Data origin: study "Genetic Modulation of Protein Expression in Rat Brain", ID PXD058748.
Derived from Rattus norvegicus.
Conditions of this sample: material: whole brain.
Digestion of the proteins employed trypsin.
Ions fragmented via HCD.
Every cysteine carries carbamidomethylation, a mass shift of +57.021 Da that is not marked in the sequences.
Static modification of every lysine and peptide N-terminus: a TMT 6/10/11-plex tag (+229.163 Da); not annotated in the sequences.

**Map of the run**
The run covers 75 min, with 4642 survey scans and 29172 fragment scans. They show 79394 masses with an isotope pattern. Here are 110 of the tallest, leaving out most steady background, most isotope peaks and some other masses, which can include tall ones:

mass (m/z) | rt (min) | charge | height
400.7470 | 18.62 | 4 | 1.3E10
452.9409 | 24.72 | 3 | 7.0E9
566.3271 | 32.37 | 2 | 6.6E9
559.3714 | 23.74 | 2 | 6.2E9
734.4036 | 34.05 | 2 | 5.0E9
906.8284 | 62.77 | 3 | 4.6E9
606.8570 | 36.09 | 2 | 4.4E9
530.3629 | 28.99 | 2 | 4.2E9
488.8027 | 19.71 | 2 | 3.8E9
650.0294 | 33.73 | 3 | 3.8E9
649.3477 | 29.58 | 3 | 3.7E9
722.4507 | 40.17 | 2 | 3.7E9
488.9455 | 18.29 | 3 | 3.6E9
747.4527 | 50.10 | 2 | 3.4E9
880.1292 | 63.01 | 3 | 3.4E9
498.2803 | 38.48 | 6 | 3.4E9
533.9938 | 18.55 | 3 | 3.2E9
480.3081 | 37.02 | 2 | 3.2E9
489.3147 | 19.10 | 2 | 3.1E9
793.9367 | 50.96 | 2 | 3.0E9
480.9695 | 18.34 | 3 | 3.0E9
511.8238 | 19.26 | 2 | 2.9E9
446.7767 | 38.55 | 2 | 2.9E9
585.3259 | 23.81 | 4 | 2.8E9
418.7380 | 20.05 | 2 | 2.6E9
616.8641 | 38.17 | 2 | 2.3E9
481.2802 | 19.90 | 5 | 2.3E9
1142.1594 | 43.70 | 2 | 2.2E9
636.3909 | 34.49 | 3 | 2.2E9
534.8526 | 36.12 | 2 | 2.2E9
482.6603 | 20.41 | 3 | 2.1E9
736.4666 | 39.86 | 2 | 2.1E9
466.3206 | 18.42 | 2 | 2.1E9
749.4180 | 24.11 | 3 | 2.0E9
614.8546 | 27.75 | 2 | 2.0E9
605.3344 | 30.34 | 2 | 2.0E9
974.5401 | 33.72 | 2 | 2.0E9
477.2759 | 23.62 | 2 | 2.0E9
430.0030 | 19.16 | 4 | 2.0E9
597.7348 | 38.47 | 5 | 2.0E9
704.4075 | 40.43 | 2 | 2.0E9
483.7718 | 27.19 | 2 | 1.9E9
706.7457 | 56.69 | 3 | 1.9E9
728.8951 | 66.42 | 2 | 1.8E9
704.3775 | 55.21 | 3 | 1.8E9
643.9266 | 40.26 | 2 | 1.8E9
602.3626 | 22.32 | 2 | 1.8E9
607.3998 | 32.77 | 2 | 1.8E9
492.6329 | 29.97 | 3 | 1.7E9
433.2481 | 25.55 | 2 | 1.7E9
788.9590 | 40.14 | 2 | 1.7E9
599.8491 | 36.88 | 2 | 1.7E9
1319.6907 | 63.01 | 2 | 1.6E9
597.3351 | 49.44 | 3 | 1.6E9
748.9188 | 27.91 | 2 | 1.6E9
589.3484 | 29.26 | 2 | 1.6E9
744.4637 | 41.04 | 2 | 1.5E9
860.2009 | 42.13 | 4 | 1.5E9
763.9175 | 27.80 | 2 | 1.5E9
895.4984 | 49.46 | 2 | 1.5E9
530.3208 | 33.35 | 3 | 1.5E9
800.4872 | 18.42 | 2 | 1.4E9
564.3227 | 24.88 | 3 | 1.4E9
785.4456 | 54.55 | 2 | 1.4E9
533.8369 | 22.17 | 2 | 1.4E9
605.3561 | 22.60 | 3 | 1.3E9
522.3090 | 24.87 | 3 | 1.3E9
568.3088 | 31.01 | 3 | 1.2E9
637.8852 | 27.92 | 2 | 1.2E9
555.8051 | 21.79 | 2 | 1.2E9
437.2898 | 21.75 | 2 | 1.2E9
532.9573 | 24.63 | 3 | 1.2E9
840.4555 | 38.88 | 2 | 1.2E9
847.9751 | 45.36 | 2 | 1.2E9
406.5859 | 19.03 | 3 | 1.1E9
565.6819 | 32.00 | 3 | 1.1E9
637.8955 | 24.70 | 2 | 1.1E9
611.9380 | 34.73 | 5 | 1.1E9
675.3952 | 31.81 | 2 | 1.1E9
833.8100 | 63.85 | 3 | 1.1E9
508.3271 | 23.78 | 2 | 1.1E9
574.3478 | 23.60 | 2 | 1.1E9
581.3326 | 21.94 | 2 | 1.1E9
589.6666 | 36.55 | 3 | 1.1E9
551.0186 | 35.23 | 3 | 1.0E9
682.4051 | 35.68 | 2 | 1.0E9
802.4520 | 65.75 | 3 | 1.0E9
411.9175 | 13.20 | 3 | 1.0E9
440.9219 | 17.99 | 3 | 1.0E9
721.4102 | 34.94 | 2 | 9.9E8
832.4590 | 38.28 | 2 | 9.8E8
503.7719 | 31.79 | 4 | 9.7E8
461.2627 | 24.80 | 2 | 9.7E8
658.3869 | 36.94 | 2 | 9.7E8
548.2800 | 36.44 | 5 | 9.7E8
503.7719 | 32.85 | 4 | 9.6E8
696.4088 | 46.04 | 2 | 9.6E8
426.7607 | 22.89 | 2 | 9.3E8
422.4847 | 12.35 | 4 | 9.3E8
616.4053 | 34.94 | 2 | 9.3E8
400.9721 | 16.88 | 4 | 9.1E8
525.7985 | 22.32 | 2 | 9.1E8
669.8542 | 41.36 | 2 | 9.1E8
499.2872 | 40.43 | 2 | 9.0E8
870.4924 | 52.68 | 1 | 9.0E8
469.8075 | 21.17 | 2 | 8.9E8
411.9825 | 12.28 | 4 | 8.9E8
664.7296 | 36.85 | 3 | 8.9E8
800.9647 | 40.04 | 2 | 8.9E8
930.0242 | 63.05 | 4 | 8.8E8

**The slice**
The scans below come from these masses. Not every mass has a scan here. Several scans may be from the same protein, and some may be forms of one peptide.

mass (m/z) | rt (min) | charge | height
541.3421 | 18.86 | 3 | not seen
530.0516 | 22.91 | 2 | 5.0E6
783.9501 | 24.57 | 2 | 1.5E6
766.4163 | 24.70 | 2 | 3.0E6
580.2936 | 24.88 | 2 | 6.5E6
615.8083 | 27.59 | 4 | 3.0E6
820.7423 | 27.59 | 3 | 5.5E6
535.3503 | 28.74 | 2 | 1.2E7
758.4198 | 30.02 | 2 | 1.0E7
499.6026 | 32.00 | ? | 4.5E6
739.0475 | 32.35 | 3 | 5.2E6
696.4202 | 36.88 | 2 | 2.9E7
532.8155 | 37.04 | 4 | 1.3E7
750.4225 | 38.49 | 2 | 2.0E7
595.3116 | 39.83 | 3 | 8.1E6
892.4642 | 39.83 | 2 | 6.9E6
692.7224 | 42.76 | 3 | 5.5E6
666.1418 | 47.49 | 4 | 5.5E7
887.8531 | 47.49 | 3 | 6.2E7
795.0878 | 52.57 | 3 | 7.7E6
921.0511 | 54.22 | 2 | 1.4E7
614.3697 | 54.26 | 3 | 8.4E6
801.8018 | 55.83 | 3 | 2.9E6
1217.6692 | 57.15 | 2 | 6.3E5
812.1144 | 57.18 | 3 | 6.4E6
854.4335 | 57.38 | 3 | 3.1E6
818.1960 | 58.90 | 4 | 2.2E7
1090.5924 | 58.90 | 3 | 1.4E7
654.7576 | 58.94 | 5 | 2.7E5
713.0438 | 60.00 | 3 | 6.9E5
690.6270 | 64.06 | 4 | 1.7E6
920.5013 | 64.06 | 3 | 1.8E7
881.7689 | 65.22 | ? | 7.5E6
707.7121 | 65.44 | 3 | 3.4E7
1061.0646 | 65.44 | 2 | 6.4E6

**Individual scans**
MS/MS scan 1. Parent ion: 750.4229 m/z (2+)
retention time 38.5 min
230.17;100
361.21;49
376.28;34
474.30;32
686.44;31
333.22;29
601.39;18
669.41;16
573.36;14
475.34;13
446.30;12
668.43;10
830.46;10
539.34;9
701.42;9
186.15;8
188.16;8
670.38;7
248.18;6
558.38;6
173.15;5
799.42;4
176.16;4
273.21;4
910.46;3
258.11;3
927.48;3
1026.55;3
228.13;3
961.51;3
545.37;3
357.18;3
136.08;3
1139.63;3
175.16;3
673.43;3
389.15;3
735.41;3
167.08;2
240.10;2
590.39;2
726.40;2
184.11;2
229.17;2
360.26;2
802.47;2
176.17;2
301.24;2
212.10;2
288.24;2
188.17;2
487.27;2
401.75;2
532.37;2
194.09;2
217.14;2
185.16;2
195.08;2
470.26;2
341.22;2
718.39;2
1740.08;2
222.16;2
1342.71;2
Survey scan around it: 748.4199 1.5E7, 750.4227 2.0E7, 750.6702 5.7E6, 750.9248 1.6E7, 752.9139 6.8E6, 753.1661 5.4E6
Candidates, best first: {"MIVQEMYK": "very high"}
Matched peaks: intact tag 230.17; b1 361.21; y1 376.28; b2 474.30; a1 333.22; b3 573.36; a2 446.30; b5 830.46; y2 539.34; b4 701.42; y3 670.38; y4 799.42; y5-17 910.46; int QE 258.11; y5 927.48; y6 1026.55; int VQ 228.13; b6 961.51; a3 545.37; int VQE 357.18; imm. Y 136.08; y7 1139.63; a4 673.43; int QEM 389.15; int QE-18 240.10; a5 802.47; int IVQE 470.26; int IVQ 341.22

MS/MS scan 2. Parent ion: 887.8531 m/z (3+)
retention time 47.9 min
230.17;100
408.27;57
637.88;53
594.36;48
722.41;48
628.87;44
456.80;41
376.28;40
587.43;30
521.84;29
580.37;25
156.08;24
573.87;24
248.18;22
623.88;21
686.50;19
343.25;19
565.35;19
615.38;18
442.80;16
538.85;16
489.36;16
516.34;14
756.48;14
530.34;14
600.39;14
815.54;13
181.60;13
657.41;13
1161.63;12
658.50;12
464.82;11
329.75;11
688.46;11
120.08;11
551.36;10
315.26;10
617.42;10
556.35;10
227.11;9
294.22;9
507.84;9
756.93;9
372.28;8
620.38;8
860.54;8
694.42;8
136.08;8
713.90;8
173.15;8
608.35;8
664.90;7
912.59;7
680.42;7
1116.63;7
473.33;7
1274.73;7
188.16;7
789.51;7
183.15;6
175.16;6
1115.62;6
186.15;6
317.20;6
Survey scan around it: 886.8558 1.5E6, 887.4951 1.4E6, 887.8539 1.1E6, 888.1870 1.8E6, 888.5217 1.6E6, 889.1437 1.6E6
Candidates, best first: {"KVPEFQSLIGEDATAQLK": "high"}
Matched peaks: intact tag 230.17; b7^2 637.88; b6^2 594.36; b7-18^2 628.87; b4^2 456.80; y1 376.28; b1 587.43; b2 686.50; y2 489.36; b5^2 530.34; y3-17 600.39; y9 1161.63; a2 658.50; y4 688.46; imm. F 120.08; y3 617.42; b1^2 294.22; y6 860.54; b8^2 694.42; b4 912.59; y5 789.51

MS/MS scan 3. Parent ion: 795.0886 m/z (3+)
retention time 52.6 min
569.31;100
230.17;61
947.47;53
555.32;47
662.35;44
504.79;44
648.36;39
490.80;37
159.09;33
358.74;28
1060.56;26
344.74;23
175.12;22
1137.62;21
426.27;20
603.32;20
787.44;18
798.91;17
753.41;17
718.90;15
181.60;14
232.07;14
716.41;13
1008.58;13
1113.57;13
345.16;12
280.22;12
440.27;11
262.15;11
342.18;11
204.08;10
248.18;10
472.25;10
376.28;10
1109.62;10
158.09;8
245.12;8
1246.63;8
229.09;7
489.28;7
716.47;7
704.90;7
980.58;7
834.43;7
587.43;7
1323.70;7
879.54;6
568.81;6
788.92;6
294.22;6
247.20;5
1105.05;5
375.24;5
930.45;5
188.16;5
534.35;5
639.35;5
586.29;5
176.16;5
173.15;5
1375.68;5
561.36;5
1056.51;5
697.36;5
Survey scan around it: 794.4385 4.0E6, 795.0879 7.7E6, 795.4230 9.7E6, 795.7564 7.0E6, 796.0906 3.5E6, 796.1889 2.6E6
Candidates, best first: {"KEYEEWICAINNISR": "very high"}
Matched peaks: b5^2 569.31; intact tag 230.17; y8 947.47; b6^2 662.35; b4^2 504.79; imm. W 159.09; b2^2 358.74; y9 1060.56; y1 175.12; b5 1137.62; y5 603.32; y7 787.44; b8^2 798.91; b7^2 718.90; int CA 232.07; y6 716.41; b4 1008.58; int ICA 345.16; b3^2 440.27; y2 262.15; int INN 342.18; int CA-28 204.08; y4-17 472.25; a5 1109.62; y1-17 158.09; y2-17 245.12; y10 1246.63; int NN 229.09; y4 489.28; b2 716.47; a4 980.58; b9^2 834.43; b1 587.43; b6 1323.70; b3 879.54; b1^2 294.22; y3 375.24; y8-17 930.45; y5-17 586.29; y11 1375.68

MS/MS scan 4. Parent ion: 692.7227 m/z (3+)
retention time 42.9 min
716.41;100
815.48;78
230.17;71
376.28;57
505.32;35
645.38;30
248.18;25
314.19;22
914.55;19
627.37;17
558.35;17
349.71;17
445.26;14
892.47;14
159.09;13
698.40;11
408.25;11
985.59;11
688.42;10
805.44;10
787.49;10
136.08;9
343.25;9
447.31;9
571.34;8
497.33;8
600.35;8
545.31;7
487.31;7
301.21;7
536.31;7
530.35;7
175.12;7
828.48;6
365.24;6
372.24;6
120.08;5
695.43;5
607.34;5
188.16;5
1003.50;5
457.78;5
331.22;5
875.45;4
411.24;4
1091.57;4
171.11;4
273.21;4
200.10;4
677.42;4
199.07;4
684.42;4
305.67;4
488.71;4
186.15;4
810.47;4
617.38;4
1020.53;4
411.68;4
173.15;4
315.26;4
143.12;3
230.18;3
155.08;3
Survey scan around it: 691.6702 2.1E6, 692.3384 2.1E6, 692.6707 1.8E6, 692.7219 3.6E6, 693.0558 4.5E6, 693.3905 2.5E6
Candidates, best first: {"TNLSAVVAAQSNWEK": "very high"}
Matched peaks: b5 716.41; b6 815.48; intact tag 230.17; y1 376.28; y2 505.32; b4 645.38; b7 914.55; b4-18 627.37; b3 558.35; b2 445.26; y5 892.47; imm. W 159.09; b5-18 698.40; b8 985.59; a5 688.42; y4 805.44; a6 787.49; y2-18 487.31; a3 530.35; y6-17 1003.50; b1 331.22; y5-17 875.45; y7 1091.57; int AV 171.11; int AQ 200.10; a4 617.38; y6 1020.53; int AV-28 143.12

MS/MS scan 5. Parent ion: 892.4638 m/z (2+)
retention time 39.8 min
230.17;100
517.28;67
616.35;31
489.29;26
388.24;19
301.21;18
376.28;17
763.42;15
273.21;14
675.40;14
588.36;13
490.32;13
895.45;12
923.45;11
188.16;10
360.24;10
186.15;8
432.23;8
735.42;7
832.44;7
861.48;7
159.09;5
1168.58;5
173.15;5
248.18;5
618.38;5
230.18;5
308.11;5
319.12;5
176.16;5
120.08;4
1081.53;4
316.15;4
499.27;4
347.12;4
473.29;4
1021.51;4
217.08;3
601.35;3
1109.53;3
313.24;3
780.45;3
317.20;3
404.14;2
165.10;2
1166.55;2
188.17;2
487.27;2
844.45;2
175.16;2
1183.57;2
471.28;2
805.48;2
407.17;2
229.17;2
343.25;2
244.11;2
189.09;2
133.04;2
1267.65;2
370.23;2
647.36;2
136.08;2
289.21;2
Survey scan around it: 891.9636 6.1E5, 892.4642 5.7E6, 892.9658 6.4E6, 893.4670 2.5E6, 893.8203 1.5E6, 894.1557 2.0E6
Candidates, best first: {"ASEVFCWGQNK": "very high"}
Matched peaks: intact tag 230.17; b3 517.28; b4 616.35; a3 489.29; b2 388.24; b1 301.21; y1 376.28; b5 763.42; a1 273.21; y4 675.40; a4 588.36; y2 490.32; a6 895.45; b6 923.45; a2 360.24; a5 735.42; y5 861.48; imm. W 159.09; y7 1168.58; y3 618.38; int FC 308.11; int CW-28 319.12; imm. F 120.08; a7 1081.53; int SEV 316.15; b3-18 499.27; int CW 347.12; y2-17 473.29; y6 1021.51; int SE 217.08; y3-17 601.35; b7 1109.53; int CWG 404.14; b8 1166.55; y5-17 844.45; int VFC 407.17; int WG 244.11; int SE-28 189.09; imm. C(cam) 133.04; y8 1267.65; b2-18 370.23

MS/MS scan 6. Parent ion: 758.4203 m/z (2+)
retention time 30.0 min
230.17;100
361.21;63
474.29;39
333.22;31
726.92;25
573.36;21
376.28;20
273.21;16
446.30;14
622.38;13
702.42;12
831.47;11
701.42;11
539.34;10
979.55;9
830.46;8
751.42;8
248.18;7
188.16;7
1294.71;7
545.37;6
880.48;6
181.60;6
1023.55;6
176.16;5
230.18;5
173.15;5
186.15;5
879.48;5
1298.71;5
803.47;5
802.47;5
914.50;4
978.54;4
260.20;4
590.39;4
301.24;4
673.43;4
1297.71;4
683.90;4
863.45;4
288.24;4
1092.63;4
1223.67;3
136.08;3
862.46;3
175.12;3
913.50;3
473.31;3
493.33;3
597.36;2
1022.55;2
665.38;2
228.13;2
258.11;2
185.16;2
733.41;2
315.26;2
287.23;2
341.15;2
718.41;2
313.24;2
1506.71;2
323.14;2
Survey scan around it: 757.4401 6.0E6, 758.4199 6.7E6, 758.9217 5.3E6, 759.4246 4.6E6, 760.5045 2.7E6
Compared with scan 1, this peptide measures about 15.99 Da heavier. The peaks in common include that scan's b1, b2, b3, b4, b5, y1 and y2.
Candidates, best first: {"MIVQEM[Oxidation]YK": "very high"}
Matched peaks: intact tag 230.17; b1 361.21; b2 474.29; a1 333.22; b3 573.36; y1 376.28; a2 446.30; y3-64 622.38; b4 701.42; y2 539.34; b5 830.46; y4-64 751.42; a3 545.37; y5-64 879.48; a5+i 803.47; a5 802.47; y6-64 978.54; a4 673.43; imm. Y 136.08; b6-64 913.50

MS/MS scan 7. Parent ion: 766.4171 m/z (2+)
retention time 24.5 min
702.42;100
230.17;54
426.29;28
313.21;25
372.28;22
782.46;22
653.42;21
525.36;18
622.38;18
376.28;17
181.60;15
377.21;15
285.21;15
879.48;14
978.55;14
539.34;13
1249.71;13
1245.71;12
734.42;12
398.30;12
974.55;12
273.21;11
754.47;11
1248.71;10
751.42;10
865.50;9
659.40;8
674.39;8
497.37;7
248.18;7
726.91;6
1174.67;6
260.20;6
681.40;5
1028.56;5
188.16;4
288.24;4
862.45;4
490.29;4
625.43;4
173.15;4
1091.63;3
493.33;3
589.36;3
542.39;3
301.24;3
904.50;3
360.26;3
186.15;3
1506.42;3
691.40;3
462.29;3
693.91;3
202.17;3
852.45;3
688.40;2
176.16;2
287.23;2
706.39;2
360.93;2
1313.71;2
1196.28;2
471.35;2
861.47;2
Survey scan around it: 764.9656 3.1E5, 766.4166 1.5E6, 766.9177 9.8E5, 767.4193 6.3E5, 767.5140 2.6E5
Relative to scan 6, this peptide measures about 15.99 Da heavier. Shared peaks include that scan's y1 and y2. Moved by the same mass: that scan's b1 to 377.21, b2 to 490.29, b3 to 589.36.
Candidates, best first: {"M[Oxidation]IVQEM[Oxidation]YK": "high"}
Matched peaks: intact tag 230.17; b2-64 426.29; b5-64 782.46; b4-64 653.42; b3-64 525.36; y3-64 622.38; y1 376.28; b1 377.21; y5-64 879.48; y6-64 978.55; y2 539.34; prec-64^2 734.42; y4-64 751.42; b2 490.29; y7-64 1091.63; b3 589.36; a2 462.29

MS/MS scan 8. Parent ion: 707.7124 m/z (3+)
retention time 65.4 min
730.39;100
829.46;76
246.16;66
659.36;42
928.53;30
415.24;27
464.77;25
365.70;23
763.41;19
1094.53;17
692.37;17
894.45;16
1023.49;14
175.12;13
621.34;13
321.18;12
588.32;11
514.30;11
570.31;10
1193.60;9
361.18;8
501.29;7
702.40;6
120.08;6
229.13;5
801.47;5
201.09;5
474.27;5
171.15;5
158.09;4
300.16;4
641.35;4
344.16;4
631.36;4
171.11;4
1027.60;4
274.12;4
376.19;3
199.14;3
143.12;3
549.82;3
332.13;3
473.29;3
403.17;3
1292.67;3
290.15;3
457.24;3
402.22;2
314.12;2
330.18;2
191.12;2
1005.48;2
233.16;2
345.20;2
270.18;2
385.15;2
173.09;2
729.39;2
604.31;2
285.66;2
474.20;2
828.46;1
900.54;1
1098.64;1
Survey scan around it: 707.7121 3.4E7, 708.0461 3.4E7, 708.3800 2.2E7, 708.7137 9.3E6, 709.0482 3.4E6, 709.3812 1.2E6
Candidates, best first: {"DGVSAAVVVAEMAAFLDAR": "very high"}
Matched peaks: b6 730.39; b7 829.46; y2 246.16; b5 659.36; b8 928.53; y7 763.41; y10 1094.53; y6 692.37; y8 894.45; y9 1023.49; y1 175.12; y5 621.34; b4 588.32; b4-18 570.31; y11 1193.60; y3 361.18; b3 501.29; a6 702.40; imm. F 120.08; y2-17 229.13; a7 801.47; int AE 201.09; y4 474.27; int VV-28 171.15; y1-17 158.09; int VAE 300.16; b5-18 641.35; y3-17 344.16; a5 631.36; int AV 171.11; b9 1027.60; int MAA 274.12; int FLD 376.19; int VV 199.14; int AV-28 143.12; int AEM 332.13; a3 473.29; int AEMA 403.17; y12 1292.67; int AAF 290.15; y4-17 457.24; b2 402.22; int AEM-18 314.12; y9-18 1005.48; b1 345.20; int AVV 270.18; int AE-28 173.09; y5-17 604.31; a8 900.54; b10 1098.64

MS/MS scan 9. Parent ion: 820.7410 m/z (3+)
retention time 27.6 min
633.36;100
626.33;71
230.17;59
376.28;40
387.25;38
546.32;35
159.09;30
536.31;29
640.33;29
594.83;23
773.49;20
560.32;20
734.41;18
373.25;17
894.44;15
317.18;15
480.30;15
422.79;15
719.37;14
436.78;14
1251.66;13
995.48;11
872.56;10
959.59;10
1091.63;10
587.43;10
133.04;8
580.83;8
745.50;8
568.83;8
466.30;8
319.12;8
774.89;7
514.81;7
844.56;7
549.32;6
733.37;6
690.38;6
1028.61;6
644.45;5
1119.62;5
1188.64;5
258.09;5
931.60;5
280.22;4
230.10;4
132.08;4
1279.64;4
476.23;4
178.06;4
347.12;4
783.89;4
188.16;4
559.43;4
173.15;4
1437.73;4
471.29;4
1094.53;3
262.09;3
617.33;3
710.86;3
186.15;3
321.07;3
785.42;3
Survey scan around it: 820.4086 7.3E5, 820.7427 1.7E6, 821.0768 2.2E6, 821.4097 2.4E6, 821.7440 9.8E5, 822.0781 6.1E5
Candidates, best first: {"KGEVSCCWTCTPCK": "very high"}
Matched peaks: y3 633.36; intact tag 230.17; y1 376.28; b3^2 387.25; imm. W 159.09; y2 536.31; b7^2 640.33; b3 773.49; b6^2 560.32; y4 734.41; y5 894.44; y3^2 317.18; b5^2 480.30; b4^2 436.78; a7 1251.66; y6 995.48; b4 872.56; b5 959.59; a6 1091.63; b1 587.43; imm. C(cam) 133.04; a3 745.50; int CW-28 319.12; b9-18^2 774.89; a4 844.56; b8^2 733.37; b2 644.45; b6 1119.62; int PC 258.09; a5 931.60; int PC-28 230.10; b7 1279.64; int CW 347.12; b9^2 783.89; a1 559.43; b5-18^2 471.29; int TC 262.09; int CC 321.07

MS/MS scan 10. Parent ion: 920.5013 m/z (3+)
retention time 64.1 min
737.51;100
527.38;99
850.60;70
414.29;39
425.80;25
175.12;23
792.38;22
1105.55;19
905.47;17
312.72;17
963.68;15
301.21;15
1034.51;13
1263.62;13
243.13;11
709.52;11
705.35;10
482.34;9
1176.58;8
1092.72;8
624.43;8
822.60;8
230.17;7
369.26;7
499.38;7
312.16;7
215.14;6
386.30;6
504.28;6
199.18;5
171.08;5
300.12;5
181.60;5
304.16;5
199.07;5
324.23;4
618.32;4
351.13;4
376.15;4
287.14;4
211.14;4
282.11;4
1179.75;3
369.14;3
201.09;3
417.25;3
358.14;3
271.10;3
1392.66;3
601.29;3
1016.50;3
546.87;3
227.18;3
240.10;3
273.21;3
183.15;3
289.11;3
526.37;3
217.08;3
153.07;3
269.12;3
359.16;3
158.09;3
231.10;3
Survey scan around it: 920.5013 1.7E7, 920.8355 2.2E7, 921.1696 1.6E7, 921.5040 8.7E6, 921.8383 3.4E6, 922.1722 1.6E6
Candidates, best first: {"ALLPLLLESSTESAAEISSNSLER": "very high"}
Matched peaks: b5 737.51; b3 527.38; b6 850.60; b2 414.29; y1 175.12; y7 792.38; y10 1105.55; y8 905.47; b7 963.68; b1 301.21; y9 1034.51; y12 1263.62; int LE 243.13; a5 709.52; y6 705.35; y11 1176.58; b8 1092.72; b4 624.43; a6 822.60; intact tag 230.17; a3 499.38; int LE-28 215.14; a2 386.30; y4 504.28; int LL-28 199.18; y2 304.16; int ES-18 199.07; int LLP 324.23; y5 618.32; int SSNS 376.15; y2-17 287.14; int LP 211.14; b9 1179.75; int AE 201.09; y3 417.25; int SSN-18 271.10; y13 1392.66; y5-17 601.29; y9-18 1016.50; int LL 227.18; a1 273.21; int LP-28 183.15; int SSN 289.11; int ES 217.08; int ESAA 359.16; y1-17 158.09; int TE 231.10

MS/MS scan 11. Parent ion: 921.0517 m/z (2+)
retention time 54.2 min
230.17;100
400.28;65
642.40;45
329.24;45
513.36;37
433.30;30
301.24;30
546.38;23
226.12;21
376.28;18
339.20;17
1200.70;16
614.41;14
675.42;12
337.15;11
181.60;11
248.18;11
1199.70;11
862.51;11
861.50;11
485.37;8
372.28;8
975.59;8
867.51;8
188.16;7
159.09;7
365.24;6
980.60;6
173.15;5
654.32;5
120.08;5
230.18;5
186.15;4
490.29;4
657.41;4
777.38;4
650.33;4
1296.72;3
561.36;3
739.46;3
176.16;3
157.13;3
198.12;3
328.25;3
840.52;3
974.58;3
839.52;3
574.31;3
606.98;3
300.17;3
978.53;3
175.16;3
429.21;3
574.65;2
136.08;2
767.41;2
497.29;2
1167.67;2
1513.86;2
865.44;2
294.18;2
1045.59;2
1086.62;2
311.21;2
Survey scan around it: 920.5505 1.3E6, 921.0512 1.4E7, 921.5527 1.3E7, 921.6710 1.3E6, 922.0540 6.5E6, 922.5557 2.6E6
Candidates, best first: {"VALEPQLWELGK": "very high"}
Matched peaks: intact tag 230.17; b2 400.28; b4 642.40; b1 329.24; b3 513.36; y2 433.30; a1 301.24; y3 546.38; int PQ 226.12; y1 376.28; int PQL 339.20; y8+i 1200.70; a4 614.41; y4 675.42; y8 1199.70; y5+i 862.51; y5 861.50; a3 485.37; a2 372.28; b6 867.51; imm. W 159.09; b7 980.60; int PQLWE 654.32; y4-18 657.41; b5 739.46; int PQ-28 198.12; a6+i 840.52; y6 974.58; a6 839.52; int LW 300.17; int LWE 429.21; int PQLWEL 767.41

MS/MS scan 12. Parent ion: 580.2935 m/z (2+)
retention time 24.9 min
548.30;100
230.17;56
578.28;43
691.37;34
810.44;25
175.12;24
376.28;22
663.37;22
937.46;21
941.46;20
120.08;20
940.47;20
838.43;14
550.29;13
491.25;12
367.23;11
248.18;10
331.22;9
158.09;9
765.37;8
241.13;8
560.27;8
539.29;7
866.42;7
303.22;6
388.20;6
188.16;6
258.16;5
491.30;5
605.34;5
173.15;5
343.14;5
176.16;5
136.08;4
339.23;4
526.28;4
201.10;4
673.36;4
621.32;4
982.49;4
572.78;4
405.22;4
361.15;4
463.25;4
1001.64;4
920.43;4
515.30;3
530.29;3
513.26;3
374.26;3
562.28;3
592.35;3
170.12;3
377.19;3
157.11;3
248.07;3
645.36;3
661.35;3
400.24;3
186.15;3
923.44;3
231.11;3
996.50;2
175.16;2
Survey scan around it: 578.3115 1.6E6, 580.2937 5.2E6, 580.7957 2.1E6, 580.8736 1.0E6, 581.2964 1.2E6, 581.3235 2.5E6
Candidates, best first: {"TCSLFM[Oxidation]R": "high"}
Matched peaks: prec-64^2 548.30; intact tag 230.17; b3 578.28; b4 691.37; a5 810.44; y1 175.12; a4 663.37; imm. F 120.08; b5 838.43; a3 550.29; b2 491.25; b1 331.22; y1-17 158.09; y6-64 765.37; b3-18 560.27; a1 303.22; y2-64 258.16; y5-64 605.34; int CSL-18 343.14; b4-18 673.36; y3-64 405.22; int CSL 361.15; a2 463.25; y1-18 157.11

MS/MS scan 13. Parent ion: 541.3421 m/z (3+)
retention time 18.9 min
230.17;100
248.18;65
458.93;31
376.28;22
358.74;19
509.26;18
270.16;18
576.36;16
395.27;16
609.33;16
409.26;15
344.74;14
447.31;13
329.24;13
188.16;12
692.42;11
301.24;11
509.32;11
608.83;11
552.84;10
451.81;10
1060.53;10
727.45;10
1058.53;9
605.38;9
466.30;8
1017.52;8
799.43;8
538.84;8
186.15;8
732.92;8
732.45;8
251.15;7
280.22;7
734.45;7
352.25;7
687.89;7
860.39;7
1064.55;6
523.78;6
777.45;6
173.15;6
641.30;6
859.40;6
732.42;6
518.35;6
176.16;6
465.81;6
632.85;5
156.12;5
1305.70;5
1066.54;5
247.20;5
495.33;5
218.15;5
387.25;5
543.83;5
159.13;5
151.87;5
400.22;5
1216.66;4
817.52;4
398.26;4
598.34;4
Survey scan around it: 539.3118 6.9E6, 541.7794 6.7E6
Candidates, best first: {"KETLSSAAK": "very high"}
Matched peaks: intact tag 230.17; y1 376.28; b2^2 358.74; b3^2 409.26; y2 447.31; y5 692.42; b5^2 509.32; b6^2 552.84; y4 605.38; y3 518.35; b4^2 465.81; b6-18^2 543.83; b3 817.52

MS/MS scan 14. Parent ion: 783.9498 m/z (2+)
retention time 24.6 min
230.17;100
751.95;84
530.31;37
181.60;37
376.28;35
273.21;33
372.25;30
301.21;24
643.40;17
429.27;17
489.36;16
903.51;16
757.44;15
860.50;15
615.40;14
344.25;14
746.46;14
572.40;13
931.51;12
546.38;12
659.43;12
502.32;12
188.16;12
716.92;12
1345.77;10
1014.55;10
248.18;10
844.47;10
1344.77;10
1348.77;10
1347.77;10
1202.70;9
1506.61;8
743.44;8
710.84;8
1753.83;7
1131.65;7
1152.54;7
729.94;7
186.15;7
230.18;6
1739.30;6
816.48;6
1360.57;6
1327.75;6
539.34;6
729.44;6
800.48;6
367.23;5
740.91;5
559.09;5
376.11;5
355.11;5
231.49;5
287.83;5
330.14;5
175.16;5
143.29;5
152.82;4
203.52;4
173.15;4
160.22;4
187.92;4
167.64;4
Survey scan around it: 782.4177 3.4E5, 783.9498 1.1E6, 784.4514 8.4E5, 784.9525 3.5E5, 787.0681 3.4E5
Candidates, best first: {"AAGTLNSSM[Oxidation]LK": "very high"}
Matched peaks: intact tag 230.17; prec-64^2 751.95; b4 530.31; y1 376.28; a1 273.21; b2 372.25; b1 301.21; b5 643.40; b3 429.27; y2 489.36; a8 903.51; b6 757.44; y6-64 860.50; a5 615.40; a2 344.25; y5-64 746.46; y3-64 572.40; b8 931.51; y4-64 659.43; a4 502.32; b9-64 1014.55; b7 844.47; y10-64 1202.70; a7 816.48; a6 729.44

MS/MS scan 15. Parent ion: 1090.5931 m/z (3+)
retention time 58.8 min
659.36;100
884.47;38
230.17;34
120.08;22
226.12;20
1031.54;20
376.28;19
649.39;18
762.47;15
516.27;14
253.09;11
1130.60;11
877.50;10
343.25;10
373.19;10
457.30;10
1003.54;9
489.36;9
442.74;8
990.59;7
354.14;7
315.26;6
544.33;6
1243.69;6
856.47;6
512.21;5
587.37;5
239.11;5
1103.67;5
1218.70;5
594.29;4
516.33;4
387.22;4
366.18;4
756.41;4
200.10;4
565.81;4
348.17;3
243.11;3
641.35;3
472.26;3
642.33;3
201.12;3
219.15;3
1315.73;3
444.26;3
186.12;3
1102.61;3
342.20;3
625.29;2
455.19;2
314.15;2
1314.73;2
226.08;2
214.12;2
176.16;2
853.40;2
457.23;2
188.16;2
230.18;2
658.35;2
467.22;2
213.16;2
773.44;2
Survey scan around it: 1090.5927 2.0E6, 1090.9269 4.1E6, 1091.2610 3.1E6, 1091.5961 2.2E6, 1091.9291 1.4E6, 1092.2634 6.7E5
Candidates, best first: {"LNSDPQFVLAQNVGTTHDLLDICLK": "very high"}
Matched peaks: b4 659.36; b6 884.47; intact tag 230.17; imm. F 120.08; int PQ 226.12; b7 1031.54; y1 376.28; y3 649.39; y4 762.47; int HD 253.09; b8 1130.60; y5 877.50; b1 343.25; int PQF 373.19; b2 457.30; a7 1003.54; y2 489.36; y6 990.59; int THD 354.14; a1 315.26; b3 544.33; b9 1243.69; a6 856.47; int TH 239.11; y7 1103.67; y8 1218.70; a3 516.33; int HDL 366.18; b5 756.41; int AQ 200.10; int QN 243.11; b4-18 641.35; int PQFV 472.26; b4-17 642.33; b10+i 1315.73; int NV-28 186.12; a8 1102.61; int DLL 342.20; int TTHD 455.19; int AQN 314.15; b10 1314.73; int NV 214.12; int DLLD 457.23; int THDL 467.22; int VL 213.16

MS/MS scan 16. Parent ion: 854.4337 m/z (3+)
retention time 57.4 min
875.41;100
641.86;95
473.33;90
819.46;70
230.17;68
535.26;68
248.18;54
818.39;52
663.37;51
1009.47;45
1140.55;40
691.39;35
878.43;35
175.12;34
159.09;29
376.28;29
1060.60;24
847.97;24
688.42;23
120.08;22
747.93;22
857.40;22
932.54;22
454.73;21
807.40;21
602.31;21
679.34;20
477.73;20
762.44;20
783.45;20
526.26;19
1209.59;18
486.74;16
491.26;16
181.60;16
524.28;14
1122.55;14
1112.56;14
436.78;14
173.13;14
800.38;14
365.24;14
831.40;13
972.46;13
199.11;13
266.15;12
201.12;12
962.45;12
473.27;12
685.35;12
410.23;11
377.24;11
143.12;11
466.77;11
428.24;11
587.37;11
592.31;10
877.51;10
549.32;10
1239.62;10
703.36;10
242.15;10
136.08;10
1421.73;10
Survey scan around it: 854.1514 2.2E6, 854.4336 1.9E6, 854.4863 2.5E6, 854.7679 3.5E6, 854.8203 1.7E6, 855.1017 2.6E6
Candidates, best first: {"GWETDGPPAVLSIMAQSTSTQR": "very high"}
Matched peaks: b6 875.41; intact tag 230.17; b5 818.39; y9 1009.47; b9 1140.55; y8 878.43; y1 175.12; imm. W 159.09; b6-18 857.40; y7 807.40; b3 602.31; y6 679.34; y11 1209.59; y4 491.26; y10 1122.55; a9 1112.56; b5-18 800.38; b7 972.46; int PPA 266.15; b2 473.27; b4-18 685.35; y5 592.31; b10 1239.62; b4 703.36
Probably mixed in: FTANVGIQIVGDDLTVTNPK (3+), giving y1 376.28; y2 473.33; b3 549.32; y3 587.37; b4 663.37; y4 688.42; b5 762.44; b6 819.46; b7 932.54; b8 1060.60

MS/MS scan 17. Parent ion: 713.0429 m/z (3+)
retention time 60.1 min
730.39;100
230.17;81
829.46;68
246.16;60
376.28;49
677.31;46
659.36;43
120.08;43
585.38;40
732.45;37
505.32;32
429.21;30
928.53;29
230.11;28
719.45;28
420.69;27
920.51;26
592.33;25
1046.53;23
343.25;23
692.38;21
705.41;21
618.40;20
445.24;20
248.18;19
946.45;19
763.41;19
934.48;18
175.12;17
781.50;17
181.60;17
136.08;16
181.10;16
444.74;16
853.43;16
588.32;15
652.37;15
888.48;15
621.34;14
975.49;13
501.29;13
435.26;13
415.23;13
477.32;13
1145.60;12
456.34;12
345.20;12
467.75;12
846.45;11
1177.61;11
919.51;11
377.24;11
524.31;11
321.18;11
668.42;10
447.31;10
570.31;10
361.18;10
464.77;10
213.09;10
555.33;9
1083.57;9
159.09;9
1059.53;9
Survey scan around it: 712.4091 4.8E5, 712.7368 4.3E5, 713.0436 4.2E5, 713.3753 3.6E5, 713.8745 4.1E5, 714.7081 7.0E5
Compared with scan 8, the neutral mass is about 15.99 Da heavier. The peaks in common include scan 8's b7, b8, y1, y2, y3, y5, y6 and y7.
Candidates, best first: {"DGVSAAVVVAEM[Oxidation]AAFLDAR": "very high"}
Matched peaks: b6 730.39; intact tag 230.17; b7 829.46; y2 246.16; b5 659.36; imm. F 120.08; b8 928.53; int SAA 230.11; y10-64 1046.53; y6 692.38; y7 763.41; y1 175.12; y3^2 181.10; b4 588.32; y5 621.34; y9-64 975.49; b3 501.29; y11-64 1145.60; b1 345.20; y8-64 846.45; b4-18 570.31; y3 361.18

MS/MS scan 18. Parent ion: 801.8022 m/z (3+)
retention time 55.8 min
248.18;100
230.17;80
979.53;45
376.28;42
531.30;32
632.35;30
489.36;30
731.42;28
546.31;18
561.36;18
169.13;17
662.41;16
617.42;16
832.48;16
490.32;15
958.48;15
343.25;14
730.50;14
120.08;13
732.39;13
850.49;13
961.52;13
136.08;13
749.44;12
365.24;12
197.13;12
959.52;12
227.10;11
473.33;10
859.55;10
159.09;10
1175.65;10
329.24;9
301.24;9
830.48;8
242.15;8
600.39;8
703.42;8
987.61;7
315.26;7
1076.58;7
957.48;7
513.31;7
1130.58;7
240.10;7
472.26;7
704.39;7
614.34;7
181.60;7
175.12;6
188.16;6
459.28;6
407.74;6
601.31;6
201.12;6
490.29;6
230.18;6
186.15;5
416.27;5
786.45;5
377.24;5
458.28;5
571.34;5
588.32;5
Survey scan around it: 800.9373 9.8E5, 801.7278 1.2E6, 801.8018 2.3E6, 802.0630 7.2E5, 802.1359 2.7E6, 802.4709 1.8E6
Candidates, best first: {"IFATSTEPVLQQELQLK": "very high"}
Matched peaks: intact tag 230.17; b7 979.53; y1 376.28; y2 489.36; b3 561.36; b4 662.41; y3 617.42; b6-18 832.48; b2 490.32; b1 343.25; y4 730.50; imm. F 120.08; b6 850.49; b7-18 961.52; b5 749.44; y5 859.55; b9 1175.65; y3-17 600.39; y6 987.61; a1 315.26; b8 1076.58

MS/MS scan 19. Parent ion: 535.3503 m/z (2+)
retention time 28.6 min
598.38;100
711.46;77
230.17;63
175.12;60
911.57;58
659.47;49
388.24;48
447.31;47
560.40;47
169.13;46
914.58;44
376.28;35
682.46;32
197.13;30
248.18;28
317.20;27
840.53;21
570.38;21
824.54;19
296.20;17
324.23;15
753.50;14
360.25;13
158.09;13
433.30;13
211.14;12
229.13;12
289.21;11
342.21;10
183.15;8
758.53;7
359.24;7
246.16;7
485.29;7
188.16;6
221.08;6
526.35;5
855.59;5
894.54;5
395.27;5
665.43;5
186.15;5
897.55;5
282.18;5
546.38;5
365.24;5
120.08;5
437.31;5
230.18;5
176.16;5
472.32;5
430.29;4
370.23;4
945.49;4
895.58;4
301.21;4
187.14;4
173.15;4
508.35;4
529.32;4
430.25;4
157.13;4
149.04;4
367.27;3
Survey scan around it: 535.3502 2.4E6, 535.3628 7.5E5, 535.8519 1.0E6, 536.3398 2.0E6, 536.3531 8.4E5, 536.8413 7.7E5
Candidates, best first: {"SAPLILAR": "very high"}
Matched peaks: b4 598.38; b5 711.46; intact tag 230.17; y1 175.12; b2 388.24; y6 682.46; b1 317.20; a4 570.38; b6 824.54; int PLI 324.23; y7 753.50; a2 360.25; y1-17 158.09; int PL 211.14; y2-17 229.13; a1 289.21; y3-17 342.21; int PL-28 183.15; y3 359.24; y2 246.16; b3 485.29; prec-18^2 526.35; int APLI 395.27; y6-17 665.43; int APL 282.18; int PLIL 437.31; y4 472.32; b2-18 370.23; b7 895.58; int PLILA 508.35

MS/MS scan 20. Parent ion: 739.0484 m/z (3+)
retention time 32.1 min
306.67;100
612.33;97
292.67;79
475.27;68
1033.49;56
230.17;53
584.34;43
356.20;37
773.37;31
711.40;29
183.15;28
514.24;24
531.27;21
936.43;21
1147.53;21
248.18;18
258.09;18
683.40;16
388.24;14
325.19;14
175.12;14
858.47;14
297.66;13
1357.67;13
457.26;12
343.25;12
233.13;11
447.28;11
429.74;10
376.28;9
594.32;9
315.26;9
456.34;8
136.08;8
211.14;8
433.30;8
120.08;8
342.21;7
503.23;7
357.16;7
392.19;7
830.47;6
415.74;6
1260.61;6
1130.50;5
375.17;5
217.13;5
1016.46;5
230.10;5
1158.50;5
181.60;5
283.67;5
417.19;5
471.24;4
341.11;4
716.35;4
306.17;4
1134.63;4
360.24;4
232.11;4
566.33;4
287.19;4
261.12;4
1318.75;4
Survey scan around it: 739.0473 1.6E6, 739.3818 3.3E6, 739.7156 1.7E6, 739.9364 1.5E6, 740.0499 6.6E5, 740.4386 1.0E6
Candidates, best first: {"GTSHVFPINPYGGQPCVR": "very high"}
Matched peaks: b4^2 306.67; b4 612.33; b3 475.27; y9 1033.49; intact tag 230.17; a4 584.34; b5^2 356.20; y7 773.37; b5 711.40; int PI-28 183.15; y4-17 514.24; y4 531.27; y8 936.43; y10 1147.53; int PC 258.09; a5 683.40; b2 388.24; int PIN 325.19; y1 175.12; b6 858.47; b4-18^2 297.66; y12 1357.67; b3-18 457.26; int PY-28 233.13; a3 447.28; b6^2 429.74; b4-18 594.32; imm. Y 136.08; int PI 211.14; imm. F 120.08; int PYGGQ 503.23; int PCV 357.16; a6 830.47; y11 1260.61; y10-17 1130.50; int NPY 375.17; y9-17 1016.46; int PC-28 230.10; y3-17 417.19; int SHVF 471.24; y6 716.35; a2 360.24; b1 287.19; int PY 261.12

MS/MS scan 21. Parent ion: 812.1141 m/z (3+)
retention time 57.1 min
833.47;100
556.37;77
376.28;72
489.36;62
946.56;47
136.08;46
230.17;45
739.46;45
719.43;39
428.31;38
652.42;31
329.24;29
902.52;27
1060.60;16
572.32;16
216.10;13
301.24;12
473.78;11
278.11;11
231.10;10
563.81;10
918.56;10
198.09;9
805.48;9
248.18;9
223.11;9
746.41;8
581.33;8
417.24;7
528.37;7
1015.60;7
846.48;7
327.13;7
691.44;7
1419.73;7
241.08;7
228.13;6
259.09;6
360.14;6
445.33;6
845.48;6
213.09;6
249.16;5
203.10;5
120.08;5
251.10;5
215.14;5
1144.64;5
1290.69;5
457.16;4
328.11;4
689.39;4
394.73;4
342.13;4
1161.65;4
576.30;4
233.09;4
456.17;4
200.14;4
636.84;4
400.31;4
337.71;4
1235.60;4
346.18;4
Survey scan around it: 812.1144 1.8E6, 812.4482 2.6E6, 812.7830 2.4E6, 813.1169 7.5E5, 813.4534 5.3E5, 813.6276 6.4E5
Candidates, best first: {"VVQYNINTEELYSYLK": "very high"}
Matched peaks: b5 833.47; b3 556.37; y1 376.28; y2 489.36; b6 946.56; imm. Y 136.08; intact tag 230.17; y4 739.46; b4 719.43; b2 428.31; y3 652.42; b1 329.24; y5 902.52; b7 1060.60; int NT 216.10; a1 301.24; int YN 278.11; int TE 231.10; a6 918.56; int NT-18 198.09; a5 805.48; int YS-28 223.11; a3 528.37; y6 1015.60; a4 691.44; b10 1419.73; int EE-18 241.08; int VQ 228.13; int EE 259.09; int TEE 360.14; int TE-18 213.09; int TE-28 203.10; int YS 251.10; y7 1144.64; b9 1290.69; int TEE-18 342.13; b8 1161.65; int YS-18 233.09; int VQ-28 200.14; a2 400.31

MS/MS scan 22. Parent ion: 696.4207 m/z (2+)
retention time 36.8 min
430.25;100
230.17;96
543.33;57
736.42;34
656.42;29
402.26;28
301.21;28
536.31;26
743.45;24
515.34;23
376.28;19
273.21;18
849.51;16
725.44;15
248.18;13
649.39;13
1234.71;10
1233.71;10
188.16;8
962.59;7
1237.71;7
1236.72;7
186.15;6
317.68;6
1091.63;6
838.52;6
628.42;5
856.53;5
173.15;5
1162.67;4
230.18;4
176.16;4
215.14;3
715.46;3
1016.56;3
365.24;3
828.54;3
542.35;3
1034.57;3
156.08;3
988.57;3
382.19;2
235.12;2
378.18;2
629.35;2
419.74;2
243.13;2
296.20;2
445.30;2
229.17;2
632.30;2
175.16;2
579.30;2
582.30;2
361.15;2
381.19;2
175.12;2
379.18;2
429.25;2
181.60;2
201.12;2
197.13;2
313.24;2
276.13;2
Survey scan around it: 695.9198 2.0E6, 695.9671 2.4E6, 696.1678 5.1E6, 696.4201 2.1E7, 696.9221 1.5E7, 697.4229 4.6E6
Candidates, best first: {"AEIISLCK": "very high"}
Matched peaks: b2 430.25; intact tag 230.17; b3 543.33; y4 736.42; b4 656.42; a2 402.26; b1 301.21; y2 536.31; b5 743.45; a3 515.34; y1 376.28; a1 273.21; y5 849.51; b5-18 725.44; y3 649.39; y6 962.59; y7 1091.63; b6-18 838.52; a4 628.42; b6 856.53; int EI-28 215.14; a5 715.46; b7 1016.56; a6 828.54; a7 988.57; int EI 243.13; int SLC 361.15; int IS 201.12

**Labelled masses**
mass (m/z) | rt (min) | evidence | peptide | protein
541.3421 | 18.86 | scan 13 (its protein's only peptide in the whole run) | KETLSSAAK | Eml4 (rests on one peptide)
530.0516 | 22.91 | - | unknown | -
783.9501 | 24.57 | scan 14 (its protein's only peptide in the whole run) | AAGTLNSSM[Oxidation]LK | Tiam1 (rests on one peptide)
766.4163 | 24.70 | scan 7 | M[Oxidation]IVQEM[Oxidation]YK | Nckipsd
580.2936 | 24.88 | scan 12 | TCSLFM[Oxidation]R | Srrt
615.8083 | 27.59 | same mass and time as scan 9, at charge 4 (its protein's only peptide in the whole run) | KGEVSCCWTCTPCK | Grm5 (rests on one peptide)
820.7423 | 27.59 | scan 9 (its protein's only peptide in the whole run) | KGEVSCCWTCTPCK | Grm5 (rests on one peptide)
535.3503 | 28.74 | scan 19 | SAPLILAR | Ubr4
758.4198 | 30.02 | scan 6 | MIVQEM[Oxidation]YK | Nckipsd
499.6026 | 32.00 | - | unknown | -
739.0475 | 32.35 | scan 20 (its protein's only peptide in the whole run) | GTSHVFPINPYGGQPCVR | Bcas3 (rests on one peptide)
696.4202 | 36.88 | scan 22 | AEIISLCK | Srrt
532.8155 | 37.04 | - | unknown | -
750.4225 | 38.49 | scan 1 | MIVQEMYK | Nckipsd
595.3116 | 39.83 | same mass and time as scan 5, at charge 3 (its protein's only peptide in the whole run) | ASEVFCWGQNK | Herc4 (rests on one peptide)
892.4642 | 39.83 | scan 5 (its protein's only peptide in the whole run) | ASEVFCWGQNK | Herc4 (rests on one peptide)
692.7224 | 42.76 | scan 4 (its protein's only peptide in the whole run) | TNLSAVVAAQSNWEK | Signal recognition particle subunit SRP72 (A6JCW4) (rests on one peptide)
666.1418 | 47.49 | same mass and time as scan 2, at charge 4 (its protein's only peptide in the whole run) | KVPEFQSLIGEDATAQLK | Mpi (rests on one peptide)
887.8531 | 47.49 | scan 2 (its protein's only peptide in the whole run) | KVPEFQSLIGEDATAQLK | Mpi (rests on one peptide)
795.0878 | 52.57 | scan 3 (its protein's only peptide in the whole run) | KEYEEWICAINNISR | Appl2 (rests on one peptide)
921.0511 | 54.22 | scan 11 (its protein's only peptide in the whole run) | VALEPQLWELGK | Lpcat4 (rests on one peptide)
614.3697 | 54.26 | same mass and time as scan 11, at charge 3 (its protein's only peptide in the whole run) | VALEPQLWELGK | Lpcat4 (rests on one peptide)
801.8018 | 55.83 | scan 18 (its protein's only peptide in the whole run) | IFATSTEPVLQQELQLK | Mycbp2 (rests on one peptide)
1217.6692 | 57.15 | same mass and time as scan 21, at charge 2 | VVQYNINTEELYSYLK | Actr10
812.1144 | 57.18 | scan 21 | VVQYNINTEELYSYLK | Actr10
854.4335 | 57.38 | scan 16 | GWETDGPPAVLSIMAQSTSTQR | Ubr4
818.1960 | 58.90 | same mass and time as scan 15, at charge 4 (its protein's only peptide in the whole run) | LNSDPQFVLAQNVGTTHDLLDICLK | Blmh (rests on one peptide)
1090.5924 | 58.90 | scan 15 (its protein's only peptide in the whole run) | LNSDPQFVLAQNVGTTHDLLDICLK | Blmh (rests on one peptide)
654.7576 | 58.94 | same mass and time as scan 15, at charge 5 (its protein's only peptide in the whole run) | LNSDPQFVLAQNVGTTHDLLDICLK | Blmh (rests on one peptide)
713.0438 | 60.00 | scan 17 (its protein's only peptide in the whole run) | DGVSAAVVVAEM[Oxidation]AAFLDAR | Pgm2l1 (rests on one peptide)
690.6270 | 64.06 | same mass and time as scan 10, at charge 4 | ALLPLLLESSTESAAEISSNSLER | Ubr4
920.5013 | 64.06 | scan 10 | ALLPLLLESSTESAAEISSNSLER | Ubr4
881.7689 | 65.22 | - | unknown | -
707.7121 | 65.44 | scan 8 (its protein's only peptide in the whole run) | DGVSAAVVVAEMAAFLDAR | Pgm2l1 (rests on one peptide)
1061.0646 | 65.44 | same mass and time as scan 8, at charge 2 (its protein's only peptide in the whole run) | DGVSAAVVVAEMAAFLDAR | Pgm2l1 (rests on one peptide)

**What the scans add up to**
- Scans 10, 16 and 19: 3 peptides of E3 ubiquitin-protein ligase UBR4 (Ubr4, Q2TL32). These scans cover residues 499-520, 850-857 and 1314-1337 of its 5194 residues.
- Scans 12 and 22: 2 peptides of Arsenite-resistance protein 2 (Srrt, A0A8I6AM26). These scans cover residues 419-425 and 434-441 of its 874 residues.